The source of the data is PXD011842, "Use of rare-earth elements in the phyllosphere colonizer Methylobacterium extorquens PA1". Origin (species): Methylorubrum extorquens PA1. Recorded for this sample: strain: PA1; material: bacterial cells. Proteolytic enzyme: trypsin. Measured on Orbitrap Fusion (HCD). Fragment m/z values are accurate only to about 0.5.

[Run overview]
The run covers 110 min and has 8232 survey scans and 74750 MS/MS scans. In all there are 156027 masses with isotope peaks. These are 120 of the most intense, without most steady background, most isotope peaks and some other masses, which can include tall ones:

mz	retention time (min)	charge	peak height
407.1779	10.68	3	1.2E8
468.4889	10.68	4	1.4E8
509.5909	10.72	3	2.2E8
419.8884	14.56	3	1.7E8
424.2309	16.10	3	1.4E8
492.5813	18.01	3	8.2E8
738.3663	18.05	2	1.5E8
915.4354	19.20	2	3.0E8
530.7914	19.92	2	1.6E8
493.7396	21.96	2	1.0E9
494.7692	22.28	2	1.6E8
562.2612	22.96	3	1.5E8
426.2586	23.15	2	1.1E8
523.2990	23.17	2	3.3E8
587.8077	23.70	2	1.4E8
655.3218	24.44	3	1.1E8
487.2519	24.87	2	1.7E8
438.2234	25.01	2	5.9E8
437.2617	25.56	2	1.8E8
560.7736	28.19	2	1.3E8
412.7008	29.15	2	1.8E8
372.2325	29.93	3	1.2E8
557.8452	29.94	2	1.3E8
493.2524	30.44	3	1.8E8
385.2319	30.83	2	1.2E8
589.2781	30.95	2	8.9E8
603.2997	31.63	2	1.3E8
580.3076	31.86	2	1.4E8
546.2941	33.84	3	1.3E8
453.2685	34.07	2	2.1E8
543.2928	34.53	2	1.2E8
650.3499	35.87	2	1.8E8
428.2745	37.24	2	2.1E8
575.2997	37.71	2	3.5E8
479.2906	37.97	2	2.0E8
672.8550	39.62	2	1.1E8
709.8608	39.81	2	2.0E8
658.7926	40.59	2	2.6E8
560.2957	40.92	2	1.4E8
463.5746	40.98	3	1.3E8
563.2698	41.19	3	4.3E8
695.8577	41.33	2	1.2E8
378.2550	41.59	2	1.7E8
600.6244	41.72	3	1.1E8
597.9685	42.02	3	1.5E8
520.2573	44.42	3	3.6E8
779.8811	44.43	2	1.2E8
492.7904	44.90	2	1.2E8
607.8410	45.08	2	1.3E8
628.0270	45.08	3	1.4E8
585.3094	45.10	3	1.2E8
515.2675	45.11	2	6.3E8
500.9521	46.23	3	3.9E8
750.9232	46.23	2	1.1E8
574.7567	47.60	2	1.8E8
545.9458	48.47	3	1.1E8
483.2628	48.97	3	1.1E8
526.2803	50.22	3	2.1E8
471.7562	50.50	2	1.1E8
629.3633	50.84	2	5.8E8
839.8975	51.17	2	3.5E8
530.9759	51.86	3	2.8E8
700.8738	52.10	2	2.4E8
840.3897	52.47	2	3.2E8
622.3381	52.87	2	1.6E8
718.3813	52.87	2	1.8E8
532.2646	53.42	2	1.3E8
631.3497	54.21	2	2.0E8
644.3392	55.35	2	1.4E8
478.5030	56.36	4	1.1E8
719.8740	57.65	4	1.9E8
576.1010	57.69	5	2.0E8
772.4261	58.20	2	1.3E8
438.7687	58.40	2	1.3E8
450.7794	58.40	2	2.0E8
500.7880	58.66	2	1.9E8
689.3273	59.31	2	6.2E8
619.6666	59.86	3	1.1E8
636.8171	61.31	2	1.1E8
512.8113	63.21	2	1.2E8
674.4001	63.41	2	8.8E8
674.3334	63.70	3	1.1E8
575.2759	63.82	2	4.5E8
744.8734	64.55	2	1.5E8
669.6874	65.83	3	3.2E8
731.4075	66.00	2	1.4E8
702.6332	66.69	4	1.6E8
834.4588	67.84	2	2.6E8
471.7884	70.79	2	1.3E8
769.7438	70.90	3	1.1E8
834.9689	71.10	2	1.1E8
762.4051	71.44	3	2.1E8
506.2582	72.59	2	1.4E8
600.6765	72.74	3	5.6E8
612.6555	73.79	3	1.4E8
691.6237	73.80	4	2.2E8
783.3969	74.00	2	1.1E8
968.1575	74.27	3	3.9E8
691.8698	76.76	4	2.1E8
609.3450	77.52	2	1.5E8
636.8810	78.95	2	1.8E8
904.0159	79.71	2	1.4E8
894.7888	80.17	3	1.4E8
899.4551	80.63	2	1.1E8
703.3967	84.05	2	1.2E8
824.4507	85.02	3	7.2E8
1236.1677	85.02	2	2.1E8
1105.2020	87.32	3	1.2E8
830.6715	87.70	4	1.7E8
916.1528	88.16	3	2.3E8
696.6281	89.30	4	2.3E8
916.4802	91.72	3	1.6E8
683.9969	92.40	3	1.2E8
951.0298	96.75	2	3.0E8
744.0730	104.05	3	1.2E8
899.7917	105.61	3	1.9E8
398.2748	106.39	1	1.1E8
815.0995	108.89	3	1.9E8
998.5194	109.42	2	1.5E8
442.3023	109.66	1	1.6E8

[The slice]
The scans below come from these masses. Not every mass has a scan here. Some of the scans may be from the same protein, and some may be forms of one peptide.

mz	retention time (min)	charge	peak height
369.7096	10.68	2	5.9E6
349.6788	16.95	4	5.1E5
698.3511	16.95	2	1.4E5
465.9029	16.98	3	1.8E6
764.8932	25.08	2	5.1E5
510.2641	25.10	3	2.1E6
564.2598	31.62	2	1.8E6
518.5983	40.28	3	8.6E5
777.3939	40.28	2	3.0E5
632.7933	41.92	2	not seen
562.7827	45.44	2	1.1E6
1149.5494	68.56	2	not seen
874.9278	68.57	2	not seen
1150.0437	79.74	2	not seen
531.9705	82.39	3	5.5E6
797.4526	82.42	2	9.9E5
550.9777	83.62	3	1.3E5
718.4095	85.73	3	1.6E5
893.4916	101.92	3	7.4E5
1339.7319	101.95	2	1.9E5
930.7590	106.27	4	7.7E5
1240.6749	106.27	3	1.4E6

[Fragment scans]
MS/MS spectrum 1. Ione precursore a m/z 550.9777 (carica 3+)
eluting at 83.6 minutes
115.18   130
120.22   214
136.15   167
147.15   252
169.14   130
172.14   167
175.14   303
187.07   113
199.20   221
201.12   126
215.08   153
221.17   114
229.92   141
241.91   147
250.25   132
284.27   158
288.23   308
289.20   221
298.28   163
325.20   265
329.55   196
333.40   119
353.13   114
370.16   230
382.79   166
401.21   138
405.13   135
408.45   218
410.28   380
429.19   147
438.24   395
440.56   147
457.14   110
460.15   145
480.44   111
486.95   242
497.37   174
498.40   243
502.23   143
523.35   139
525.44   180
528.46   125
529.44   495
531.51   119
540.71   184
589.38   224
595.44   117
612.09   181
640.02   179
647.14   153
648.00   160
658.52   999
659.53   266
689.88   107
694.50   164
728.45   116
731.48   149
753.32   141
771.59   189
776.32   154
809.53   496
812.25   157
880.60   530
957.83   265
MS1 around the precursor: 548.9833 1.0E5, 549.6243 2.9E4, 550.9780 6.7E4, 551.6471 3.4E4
Annotation: {"175.14": "y1", "288.23": "y2", "298.28": "b5++", "497.37": "b9++", "498.40": "b4", "529.44": "y4", "595.44": "b5", "658.52": "y5", "659.53": "y5 isotope", "694.50": "b6", "771.59": "y6", "809.53": "b7", "880.60": "b8"}
Proposed sequence: (+57.02)-KPQSPVDALEQLLR
Match confidence: 0.65

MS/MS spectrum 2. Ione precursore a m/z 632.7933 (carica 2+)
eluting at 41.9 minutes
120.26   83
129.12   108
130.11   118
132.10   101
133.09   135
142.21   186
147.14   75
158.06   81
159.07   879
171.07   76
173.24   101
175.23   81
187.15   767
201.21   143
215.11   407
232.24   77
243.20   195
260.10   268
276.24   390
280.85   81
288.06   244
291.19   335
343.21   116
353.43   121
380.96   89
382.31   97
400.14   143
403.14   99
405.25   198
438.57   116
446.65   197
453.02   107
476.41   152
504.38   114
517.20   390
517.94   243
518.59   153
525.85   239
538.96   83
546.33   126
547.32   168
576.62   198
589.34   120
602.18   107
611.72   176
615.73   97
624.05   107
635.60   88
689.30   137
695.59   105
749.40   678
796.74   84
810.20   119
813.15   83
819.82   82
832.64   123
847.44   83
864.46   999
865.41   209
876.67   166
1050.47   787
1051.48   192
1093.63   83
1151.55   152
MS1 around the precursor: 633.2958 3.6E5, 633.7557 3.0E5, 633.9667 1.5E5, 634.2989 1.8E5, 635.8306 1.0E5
Annotation: {"159.07": "imm W", "175.23": "y1", "187.15": "a2", "215.11": "b2", "276.24": "y2", "405.25": "y3", "476.41": "y4", "525.85": "y9++", "547.32": "y5", "624.05": "precursor-H2O++", "749.40": "y7", "847.44": "y8-NH3", "864.46": "y8", "865.41": "y8 isotope", "1050.47": "y9", "1051.48": "y9 isotope", "1151.55": "y10"}
Proposed sequence: ITWDDSAAETR
Match confidence: 0.99

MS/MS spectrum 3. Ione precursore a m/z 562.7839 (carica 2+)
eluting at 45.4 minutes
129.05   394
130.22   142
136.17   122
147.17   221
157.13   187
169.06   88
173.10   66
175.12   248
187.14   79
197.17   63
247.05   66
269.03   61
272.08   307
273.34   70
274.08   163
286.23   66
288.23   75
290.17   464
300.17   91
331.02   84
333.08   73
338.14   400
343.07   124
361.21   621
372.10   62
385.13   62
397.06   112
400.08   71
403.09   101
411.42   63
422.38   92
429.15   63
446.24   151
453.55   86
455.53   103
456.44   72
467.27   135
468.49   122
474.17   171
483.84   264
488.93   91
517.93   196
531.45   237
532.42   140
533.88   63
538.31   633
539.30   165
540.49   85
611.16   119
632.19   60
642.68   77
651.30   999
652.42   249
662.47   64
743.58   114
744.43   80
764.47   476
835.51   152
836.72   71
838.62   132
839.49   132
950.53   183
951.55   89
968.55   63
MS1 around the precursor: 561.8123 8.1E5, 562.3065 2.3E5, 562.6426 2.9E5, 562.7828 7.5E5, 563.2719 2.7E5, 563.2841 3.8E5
Annotation: {"136.17": "imm Y", "147.17": "a2", "157.13": "b2-H2O or y1-H2O", "175.12": "b2 or y1", "272.08": "b3-H2O", "290.17": "b3", "338.14": "y2", "343.07": "b4-H2O", "361.21": "b4", "446.24": "a5", "467.27": "y3", "474.17": "b5", "538.31": "y4", "539.30": "y4 isotope", "651.30": "y5", "652.42": "y5 isotope", "764.47": "y6", "835.51": "y7", "950.53": "y8 or b9"}
Proposed sequence: SSDAILAEYR
Match confidence: 0.99

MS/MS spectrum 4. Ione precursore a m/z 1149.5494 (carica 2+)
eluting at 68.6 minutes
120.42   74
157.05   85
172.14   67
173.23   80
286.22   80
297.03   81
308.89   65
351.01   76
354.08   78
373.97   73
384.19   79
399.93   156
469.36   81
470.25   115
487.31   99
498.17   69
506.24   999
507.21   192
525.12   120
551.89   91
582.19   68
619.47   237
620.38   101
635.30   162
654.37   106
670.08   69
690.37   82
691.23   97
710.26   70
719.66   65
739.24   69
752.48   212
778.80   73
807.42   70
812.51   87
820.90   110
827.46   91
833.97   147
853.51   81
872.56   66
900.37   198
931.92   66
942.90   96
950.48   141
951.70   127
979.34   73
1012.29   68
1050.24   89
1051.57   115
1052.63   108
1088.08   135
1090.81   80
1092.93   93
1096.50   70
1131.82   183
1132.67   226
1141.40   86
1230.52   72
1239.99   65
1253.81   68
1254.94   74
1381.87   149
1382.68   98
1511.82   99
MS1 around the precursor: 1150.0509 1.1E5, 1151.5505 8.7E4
Annotation: {"157.05": "y1-H2O", "172.14": "b2", "469.36": "b5-H2O", "470.25": "b5-NH3", "487.31": "b5", "506.24": "y4", "507.21": "y4 isotope", "619.47": "y5", "620.38": "y5 isotope", "690.37": "y6", "853.51": "y7", "900.37": "b9-NH3", "950.48": "y8", "1051.57": "y9", "1092.93": "y21++", "1132.67": "b12", "1141.40": "precursor-NH3++", "1230.52": "b13-NH3", "1253.81": "y11", "1381.87": "y13", "1382.68": "y13 isotope"}
Proposed sequence: NGIDSTTVEGASDTPYALPAYR
Match confidence: 0.99

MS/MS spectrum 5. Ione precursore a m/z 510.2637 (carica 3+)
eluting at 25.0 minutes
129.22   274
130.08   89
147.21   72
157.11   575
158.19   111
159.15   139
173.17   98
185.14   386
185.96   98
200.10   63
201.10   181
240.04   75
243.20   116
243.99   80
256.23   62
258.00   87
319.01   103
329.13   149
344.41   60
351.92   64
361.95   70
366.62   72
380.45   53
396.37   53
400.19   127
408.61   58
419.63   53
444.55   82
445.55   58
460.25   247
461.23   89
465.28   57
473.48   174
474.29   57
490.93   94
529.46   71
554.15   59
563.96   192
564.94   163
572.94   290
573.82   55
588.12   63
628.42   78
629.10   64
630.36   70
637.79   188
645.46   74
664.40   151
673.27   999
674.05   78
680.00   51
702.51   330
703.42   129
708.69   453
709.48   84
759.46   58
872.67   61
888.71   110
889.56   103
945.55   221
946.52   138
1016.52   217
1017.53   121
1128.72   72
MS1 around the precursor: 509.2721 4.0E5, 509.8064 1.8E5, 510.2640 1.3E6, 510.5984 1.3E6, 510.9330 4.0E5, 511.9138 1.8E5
Annotation: {"147.21": "y1", "157.11": "a2", "159.15": "imm W", "185.14": "b2", "256.23": "b3", "351.92": "y7++", "460.25": "y4", "461.23": "y4 isotope", "473.48": "y9++", "563.96": "y11-H2O++", "572.94": "y11++", "637.79": "y12++", "645.46": "y6", "673.27": "y13++", "702.51": "y7", "703.42": "y7 isotope", "708.69": "y14++", "945.55": "y9", "946.52": "y9 isotope", "1016.52": "y10", "1017.53": "y10 isotope"}
Proposed sequence: LAAEQAGWGGKPSEK
Match confidence: 0.99

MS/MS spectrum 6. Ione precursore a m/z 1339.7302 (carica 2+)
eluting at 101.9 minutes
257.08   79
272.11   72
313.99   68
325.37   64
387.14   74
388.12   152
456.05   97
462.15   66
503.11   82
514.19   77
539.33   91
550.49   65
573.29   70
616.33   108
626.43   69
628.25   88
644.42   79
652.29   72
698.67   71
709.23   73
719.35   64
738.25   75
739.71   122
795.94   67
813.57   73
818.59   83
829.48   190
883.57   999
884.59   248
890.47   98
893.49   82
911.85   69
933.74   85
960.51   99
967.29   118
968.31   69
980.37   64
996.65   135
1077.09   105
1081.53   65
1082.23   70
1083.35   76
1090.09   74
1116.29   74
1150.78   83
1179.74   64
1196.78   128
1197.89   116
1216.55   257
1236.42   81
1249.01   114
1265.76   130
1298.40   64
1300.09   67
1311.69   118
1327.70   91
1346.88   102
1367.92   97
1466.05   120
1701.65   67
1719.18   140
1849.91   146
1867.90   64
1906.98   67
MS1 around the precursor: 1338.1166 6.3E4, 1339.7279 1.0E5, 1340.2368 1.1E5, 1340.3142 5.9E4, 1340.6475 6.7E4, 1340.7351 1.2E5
Annotation: {"573.29": "b6", "616.33": "a7", "626.43": "b7-H2O", "644.42": "b7", "829.48": "b9", "883.57": "y9", "884.59": "y9 isotope", "960.51": "b10", "996.65": "y10", "1179.74": "y12-NH3", "1196.78": "y12", "1197.89": "y12 isotope", "1466.05": "y15", "1719.18": "y18"}
Proposed sequence: SVDAEAAQGMPGVVGIVTIPTGVAVIAR
Match confidence: 0.90

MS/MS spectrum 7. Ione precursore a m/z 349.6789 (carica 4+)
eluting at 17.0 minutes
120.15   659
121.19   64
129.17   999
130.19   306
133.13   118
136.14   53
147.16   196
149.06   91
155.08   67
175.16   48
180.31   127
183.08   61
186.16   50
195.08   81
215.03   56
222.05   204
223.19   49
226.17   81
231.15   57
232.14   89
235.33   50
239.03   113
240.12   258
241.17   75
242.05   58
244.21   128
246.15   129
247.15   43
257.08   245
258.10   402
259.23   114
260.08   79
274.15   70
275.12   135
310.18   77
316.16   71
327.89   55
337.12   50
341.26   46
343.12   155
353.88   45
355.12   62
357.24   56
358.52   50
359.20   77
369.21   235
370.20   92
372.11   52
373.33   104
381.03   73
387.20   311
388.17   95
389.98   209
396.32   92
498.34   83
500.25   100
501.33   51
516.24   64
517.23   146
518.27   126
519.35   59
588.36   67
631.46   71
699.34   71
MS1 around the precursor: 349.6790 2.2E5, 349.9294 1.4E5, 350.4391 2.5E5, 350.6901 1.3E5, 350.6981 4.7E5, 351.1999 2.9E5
Annotation: {"120.15": "imm F", "129.17": "y1-H2O", "147.16": "y1", "240.12": "b2-H2O", "257.08": "y2-H2O", "258.10": "b2", "275.12": "y2", "316.16": "y5++", "372.11": "y3-H2O", "387.20": "b3-H2O or y6-H2O++", "396.32": "y6++", "500.25": "y4-H2O", "516.24": "b4-H2O", "517.23": "b4-NH3", "518.27": "y4", "519.35": "y4 isotope", "631.46": "y5"}
Proposed sequence: EKFEAC(+57.02)LKDQK
Match confidence: 0.99

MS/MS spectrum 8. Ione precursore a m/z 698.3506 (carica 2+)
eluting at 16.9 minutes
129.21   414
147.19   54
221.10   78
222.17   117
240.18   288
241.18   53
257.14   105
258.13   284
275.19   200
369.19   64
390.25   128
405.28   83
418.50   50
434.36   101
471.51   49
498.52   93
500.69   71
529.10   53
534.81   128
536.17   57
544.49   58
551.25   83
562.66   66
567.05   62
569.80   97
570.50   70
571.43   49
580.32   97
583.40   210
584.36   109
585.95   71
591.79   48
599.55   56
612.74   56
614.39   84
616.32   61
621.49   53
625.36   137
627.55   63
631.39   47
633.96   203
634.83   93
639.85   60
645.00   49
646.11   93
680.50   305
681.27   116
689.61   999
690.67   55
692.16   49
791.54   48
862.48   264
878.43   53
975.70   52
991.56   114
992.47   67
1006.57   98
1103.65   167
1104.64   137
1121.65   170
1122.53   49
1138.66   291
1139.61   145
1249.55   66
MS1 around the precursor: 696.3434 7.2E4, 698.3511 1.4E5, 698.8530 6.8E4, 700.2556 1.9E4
Same neutral mass as scan 7, at another charge and at about the same time. Recurring here: scan 7's b2, y1, y2 and y5.
Annotation: {"129.21": "y1-H2O", "147.19": "y1", "240.18": "b2-H2O", "257.14": "y2-H2O", "258.13": "b2", "275.19": "y2", "390.25": "y3", "405.28": "b3", "569.80": "y9++", "614.39": "y5-NH3", "631.39": "y5", "633.96": "y10++", "689.61": "precursor-H2O++", "791.54": "y6", "862.48": "y7", "878.43": "b7", "991.56": "y8", "992.47": "y8 isotope", "1006.57": "b8", "1103.65": "b9-H2O", "1104.64": "b9-H2O isotope", "1121.65": "b9", "1122.53": "b9 isotope", "1138.66": "y9", "1139.61": "y9 isotope", "1249.55": "b10"}
Proposed sequence: EKFEAC(+57.02)LKDQK
Match confidence: 0.99

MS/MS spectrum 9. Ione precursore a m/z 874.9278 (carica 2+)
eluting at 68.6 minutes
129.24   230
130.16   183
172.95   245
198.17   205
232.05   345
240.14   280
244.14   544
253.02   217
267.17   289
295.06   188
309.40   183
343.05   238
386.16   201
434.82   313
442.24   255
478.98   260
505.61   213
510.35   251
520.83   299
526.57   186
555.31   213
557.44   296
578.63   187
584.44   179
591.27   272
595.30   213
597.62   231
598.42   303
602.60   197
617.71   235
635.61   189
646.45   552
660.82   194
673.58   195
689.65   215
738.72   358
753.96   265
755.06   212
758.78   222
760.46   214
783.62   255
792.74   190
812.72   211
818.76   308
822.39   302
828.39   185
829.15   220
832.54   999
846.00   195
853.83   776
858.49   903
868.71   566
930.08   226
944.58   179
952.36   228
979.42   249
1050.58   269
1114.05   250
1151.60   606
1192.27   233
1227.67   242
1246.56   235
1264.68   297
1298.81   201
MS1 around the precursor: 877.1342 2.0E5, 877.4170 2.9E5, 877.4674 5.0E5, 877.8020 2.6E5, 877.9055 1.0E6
Annotation: none made
Proposed sequence: unknown

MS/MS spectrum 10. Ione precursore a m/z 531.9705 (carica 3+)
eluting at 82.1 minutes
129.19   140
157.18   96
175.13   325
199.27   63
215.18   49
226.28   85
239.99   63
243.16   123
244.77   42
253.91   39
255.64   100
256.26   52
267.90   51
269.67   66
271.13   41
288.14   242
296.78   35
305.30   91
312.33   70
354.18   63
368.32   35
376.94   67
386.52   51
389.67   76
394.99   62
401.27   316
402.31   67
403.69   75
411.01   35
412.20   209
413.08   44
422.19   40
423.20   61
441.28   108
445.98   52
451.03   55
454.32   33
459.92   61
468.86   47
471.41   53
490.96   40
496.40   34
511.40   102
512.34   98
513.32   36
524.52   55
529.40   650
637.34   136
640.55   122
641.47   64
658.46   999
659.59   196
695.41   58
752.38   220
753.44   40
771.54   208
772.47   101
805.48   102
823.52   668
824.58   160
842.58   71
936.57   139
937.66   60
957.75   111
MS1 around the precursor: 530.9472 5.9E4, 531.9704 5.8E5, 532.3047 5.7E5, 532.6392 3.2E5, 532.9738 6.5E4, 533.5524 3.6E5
Annotation: {"157.18": "y1-H2O", "175.13": "y1", "226.28": "b2", "269.67": "b5++", "288.14": "y2", "354.18": "b3", "376.94": "b7++", "401.27": "y3", "402.31": "y3 isotope", "412.20": "b8++", "441.28": "b4", "468.86": "b9++", "511.40": "y4-H2O", "529.40": "y4", "637.34": "b6", "658.46": "y5", "659.59": "y5 isotope", "752.38": "b7", "771.54": "y6", "772.47": "y6 isotope", "805.48": "b8-H2O", "823.52": "b8", "824.58": "b8 isotope", "842.58": "y7", "936.57": "b9", "937.66": "b9 isotope"}
Proposed sequence: KPQSPVDALEQLLR
Match confidence: 0.99

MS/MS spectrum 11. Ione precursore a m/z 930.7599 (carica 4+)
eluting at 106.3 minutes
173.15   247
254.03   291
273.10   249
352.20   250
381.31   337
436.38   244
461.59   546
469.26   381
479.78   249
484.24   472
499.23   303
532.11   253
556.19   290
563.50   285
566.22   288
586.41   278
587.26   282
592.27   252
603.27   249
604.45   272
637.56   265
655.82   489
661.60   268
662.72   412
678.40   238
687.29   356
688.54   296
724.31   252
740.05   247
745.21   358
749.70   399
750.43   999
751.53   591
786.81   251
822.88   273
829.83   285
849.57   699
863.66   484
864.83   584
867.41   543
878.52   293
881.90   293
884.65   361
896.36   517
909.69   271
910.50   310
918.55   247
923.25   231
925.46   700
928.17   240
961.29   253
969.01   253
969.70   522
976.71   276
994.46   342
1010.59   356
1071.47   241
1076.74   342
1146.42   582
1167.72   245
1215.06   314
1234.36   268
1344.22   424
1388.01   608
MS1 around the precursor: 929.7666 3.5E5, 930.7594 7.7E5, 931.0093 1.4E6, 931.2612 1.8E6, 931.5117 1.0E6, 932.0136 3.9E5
Annotation: {"532.11": "y5", "586.41": "y6-NH3", "603.27": "y6", "750.43": "y7", "751.53": "y7 isotope", "786.81": "b16++", "849.57": "y8", "928.17": "b19++", "976.71": "b9", "1010.59": "y21++", "1167.72": "b24++", "1344.22": "b28++"}
Proposed sequence: VDVHIVPSEVAPTGIGEPGVPVLAPAIANAVFAATGQR
Match confidence: 0.90

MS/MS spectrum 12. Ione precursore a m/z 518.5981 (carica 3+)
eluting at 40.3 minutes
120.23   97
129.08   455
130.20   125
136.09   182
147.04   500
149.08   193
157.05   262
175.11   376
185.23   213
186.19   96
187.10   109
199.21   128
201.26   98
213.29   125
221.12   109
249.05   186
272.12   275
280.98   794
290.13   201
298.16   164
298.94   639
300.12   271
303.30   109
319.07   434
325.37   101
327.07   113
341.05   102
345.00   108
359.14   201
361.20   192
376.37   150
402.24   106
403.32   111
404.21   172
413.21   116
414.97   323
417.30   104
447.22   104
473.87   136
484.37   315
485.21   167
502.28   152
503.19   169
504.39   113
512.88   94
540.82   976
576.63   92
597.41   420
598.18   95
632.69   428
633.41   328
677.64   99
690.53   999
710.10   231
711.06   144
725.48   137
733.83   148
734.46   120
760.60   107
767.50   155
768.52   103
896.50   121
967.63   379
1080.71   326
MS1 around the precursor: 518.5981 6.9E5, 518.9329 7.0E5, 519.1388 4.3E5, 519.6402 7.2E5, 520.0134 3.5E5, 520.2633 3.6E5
Relative to scan 3, the neutral mass is about 429.22 Da heavier. The peaks in common include that scan's b3 and b4. Moved by the same mass: that scan's y2 to 767.50 (y6 here), y3 to 896.50 (y7 here), y4 to 967.63 (y8 here), y5 to 1080.71 (y9 here).
Annotation: {"129.08": "y1-H2O", "136.09": "imm Y", "147.04": "y1 or a2", "157.05": "b2-H2O", "175.11": "b2", "272.12": "b3-H2O", "290.13": "b3", "319.07": "y3", "361.20": "b4", "484.37": "y8++", "512.88": "precursor-H2O+++", "540.82": "y9++", "597.41": "y10++", "632.69": "y11++", "690.53": "y12++", "733.83": "y13++", "767.50": "y6", "896.50": "y7", "967.63": "y8", "1080.71": "y9"}
Proposed sequence: SSDAILAEYRETAK
Match confidence: 0.99

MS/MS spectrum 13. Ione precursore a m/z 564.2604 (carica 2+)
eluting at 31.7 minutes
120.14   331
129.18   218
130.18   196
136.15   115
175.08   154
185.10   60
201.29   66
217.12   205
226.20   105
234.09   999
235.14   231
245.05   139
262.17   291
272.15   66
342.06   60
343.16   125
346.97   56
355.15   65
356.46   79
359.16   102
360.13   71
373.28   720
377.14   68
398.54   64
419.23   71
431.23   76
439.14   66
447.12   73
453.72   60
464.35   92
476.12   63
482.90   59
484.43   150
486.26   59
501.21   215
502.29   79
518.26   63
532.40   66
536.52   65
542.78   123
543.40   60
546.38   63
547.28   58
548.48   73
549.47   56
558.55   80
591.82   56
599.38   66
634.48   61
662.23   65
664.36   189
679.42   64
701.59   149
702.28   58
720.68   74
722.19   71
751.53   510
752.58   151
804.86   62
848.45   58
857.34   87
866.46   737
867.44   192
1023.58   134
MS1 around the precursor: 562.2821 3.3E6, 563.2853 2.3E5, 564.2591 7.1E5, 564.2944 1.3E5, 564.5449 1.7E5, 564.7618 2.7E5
Annotation: {"120.14": "imm F", "136.15": "imm Y", "175.08": "y1", "234.09": "a2", "245.05": "b2-NH3", "262.17": "b2", "359.16": "b3-H2O", "373.28": "y3", "377.14": "b3", "447.12": "b4-NH3", "464.35": "b4", "484.43": "y4-NH3", "501.21": "y4", "502.29": "y4 isotope", "599.38": "a5", "664.36": "y5", "751.53": "y6", "752.58": "y6 isotope", "848.45": "y7-H2O", "866.46": "y7", "867.44": "y7 isotope"}
Proposed sequence: NFDSYQPTR
Match confidence: 0.99

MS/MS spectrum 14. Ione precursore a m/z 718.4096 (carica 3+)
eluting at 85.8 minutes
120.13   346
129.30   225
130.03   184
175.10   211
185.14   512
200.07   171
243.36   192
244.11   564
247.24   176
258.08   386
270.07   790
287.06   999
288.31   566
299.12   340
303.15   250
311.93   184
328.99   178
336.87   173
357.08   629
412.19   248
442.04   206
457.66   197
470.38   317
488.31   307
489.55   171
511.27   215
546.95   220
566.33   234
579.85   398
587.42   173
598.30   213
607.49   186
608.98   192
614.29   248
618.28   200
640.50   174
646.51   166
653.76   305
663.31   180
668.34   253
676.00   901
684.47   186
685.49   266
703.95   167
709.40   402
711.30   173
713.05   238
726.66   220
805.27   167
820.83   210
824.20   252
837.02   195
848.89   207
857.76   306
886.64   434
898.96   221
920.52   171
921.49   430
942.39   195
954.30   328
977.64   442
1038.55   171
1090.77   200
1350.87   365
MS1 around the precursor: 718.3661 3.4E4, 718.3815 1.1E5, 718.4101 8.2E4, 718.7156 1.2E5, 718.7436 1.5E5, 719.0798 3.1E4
Annotation: {"175.10": "y1", "185.14": "a2", "270.07": "b3", "488.31": "y4", "579.85": "b11-H2O++", "587.42": "y5", "676.00": "y12++", "684.47": "b7-H2O", "685.49": "y19+++ or b7-NH3", "726.66": "y13++", "857.76": "y15++", "920.52": "y8", "942.39": "y17++", "977.64": "y9", "1090.77": "y10", "1350.87": "y12"}
Proposed sequence: VLGLGYVTPYLGPVHVIAER
Match confidence: 0.99

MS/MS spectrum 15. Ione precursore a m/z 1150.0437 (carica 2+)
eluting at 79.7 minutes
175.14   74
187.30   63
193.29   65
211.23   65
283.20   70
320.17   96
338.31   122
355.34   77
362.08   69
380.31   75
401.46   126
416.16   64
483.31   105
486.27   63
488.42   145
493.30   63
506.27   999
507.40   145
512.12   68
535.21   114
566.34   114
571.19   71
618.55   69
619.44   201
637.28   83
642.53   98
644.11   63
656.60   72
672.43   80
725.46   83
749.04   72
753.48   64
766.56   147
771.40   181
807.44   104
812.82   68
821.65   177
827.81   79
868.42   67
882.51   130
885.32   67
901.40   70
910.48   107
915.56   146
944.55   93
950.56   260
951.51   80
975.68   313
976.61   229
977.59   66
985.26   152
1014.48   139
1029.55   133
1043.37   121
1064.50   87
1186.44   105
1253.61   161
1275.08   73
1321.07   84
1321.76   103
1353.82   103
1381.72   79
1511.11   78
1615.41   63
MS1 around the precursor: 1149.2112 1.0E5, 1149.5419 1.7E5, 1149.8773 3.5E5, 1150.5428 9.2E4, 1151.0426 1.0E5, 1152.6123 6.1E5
Compared with scan 4, this peptide measures about 0.99 Da heavier. Shared peaks include scan 4's y4, y5, y8, y11 and y13.
Annotation: {"175.14": "y1", "320.17": "y2-H2O", "338.31": "y2", "401.46": "b4", "488.42": "b5 or y4-H2O", "506.27": "y4", "507.40": "y4 isotope", "571.19": "b6-H2O", "618.55": "y11-H2O++", "619.44": "y5", "672.43": "b7-H2O or y6-H2O", "771.40": "b8-H2O", "901.40": "b9-NH3", "950.56": "y8", "951.51": "y8 isotope", "975.68": "b10", "976.61": "b10 isotope", "1029.55": "b11-NH3", "1064.50": "y20++", "1253.61": "y11", "1321.76": "a14", "1381.72": "y13"}
Proposed sequence: N(+0.98)GIDSTTVEGASDTPYALPAYR
Match confidence: 0.90

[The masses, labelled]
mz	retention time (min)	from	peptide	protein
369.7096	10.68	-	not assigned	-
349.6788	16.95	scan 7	EKFEAC(+57.02)LKDQK	Thioredoxin domain-containing protein (A0A2N9APU6)
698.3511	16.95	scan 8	EKFEAC(+57.02)LKDQK	Thioredoxin domain-containing protein (A0A2N9APU6)
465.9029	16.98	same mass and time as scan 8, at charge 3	EKFEAC(+57.02)LKDQK	Thioredoxin domain-containing protein (A0A2N9APU6)
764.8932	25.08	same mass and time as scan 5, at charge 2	LAAEQAGWGGKPSEK	Xanthine dehydrogenase family protein molybdopterin-binding subunit (A0AAX3WJ36)
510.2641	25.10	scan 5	LAAEQAGWGGKPSEK	Xanthine dehydrogenase family protein molybdopterin-binding subunit (A0AAX3WJ36)
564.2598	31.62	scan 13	NFDSYQPTR	Xanthine dehydrogenase family protein molybdopterin-binding subunit (A0AAX3WJ36)
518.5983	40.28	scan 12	SSDAILAEYRETAK	Xanthine dehydrogenase family protein molybdopterin-binding subunit (A0AAX3WJ36)
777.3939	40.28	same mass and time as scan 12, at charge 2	SSDAILAEYRETAK	Xanthine dehydrogenase family protein molybdopterin-binding subunit (A0AAX3WJ36)
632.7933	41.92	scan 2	ITWDDSAAETR	Xanthine dehydrogenase family protein molybdopterin-binding subunit (A0AAX3WJ36)
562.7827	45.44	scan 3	SSDAILAEYR	Xanthine dehydrogenase family protein molybdopterin-binding subunit (A0AAX3WJ36)
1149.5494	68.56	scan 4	NGIDSTTVEGASDTPYALPAYR	Xanthine dehydrogenase family protein molybdopterin-binding subunit (A0AAX3WJ36)
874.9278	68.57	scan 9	not assigned	-
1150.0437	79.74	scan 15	N(+0.98)GIDSTTVEGASDTPYALPAYR	Xanthine dehydrogenase family protein molybdopterin-binding subunit (A0AAX3WJ36)
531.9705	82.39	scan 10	KPQSPVDALEQLLR	Thioredoxin domain-containing protein (A0A2N9APU6)
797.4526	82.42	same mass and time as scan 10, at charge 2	KPQSPVDALEQLLR	Thioredoxin domain-containing protein (A0A2N9APU6)
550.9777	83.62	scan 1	(+57.02)-KPQSPVDALEQLLR (uncertain)	Thioredoxin domain-containing protein (A0A2N9APU6), if the peptide is right
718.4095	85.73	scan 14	VLGLGYVTPYLGPVHVIAER	Uncharacterized protein (A0A2N9ARI6)
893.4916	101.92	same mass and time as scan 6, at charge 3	SVDAEAAQGMPGVVGIVTIPTGVAVIAR	Xanthine dehydrogenase family protein molybdopterin-binding subunit (A0AAX3WJ36)
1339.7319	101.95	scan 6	SVDAEAAQGMPGVVGIVTIPTGVAVIAR	Xanthine dehydrogenase family protein molybdopterin-binding subunit (A0AAX3WJ36)
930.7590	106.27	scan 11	VDVHIVPSEVAPTGIGEPGVPVLAPAIANAVFAATGQR	Xanthine dehydrogenase family protein molybdopterin-binding subunit (A0AAX3WJ36)
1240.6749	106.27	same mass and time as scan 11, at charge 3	VDVHIVPSEVAPTGIGEPGVPVLAPAIANAVFAATGQR	Xanthine dehydrogenase family protein molybdopterin-binding subunit (A0AAX3WJ36)

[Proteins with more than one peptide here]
- Scans 2, 3, 4, 5, 6, 11, 12, 13 and 15: 8 peptides of Xanthine dehydrogenase family protein molybdopterin-binding subunit (KEC54_04570, A0AAX3WJ36, Methylorubrum extorquens). These scans cover residues 248-275, 289-313, 488-509, 571-585, 665-673 and 680-717 of its 731 residues.
- Scans 7, 8 and 10: 2 peptides of Thioredoxin domain-containing protein (TK0001_2558, A0A2N9APU6, Methylorubrum extorquens). These scans cover residues 137-150 and 157-167 of its 217 residues. Scan 1 may belong here too.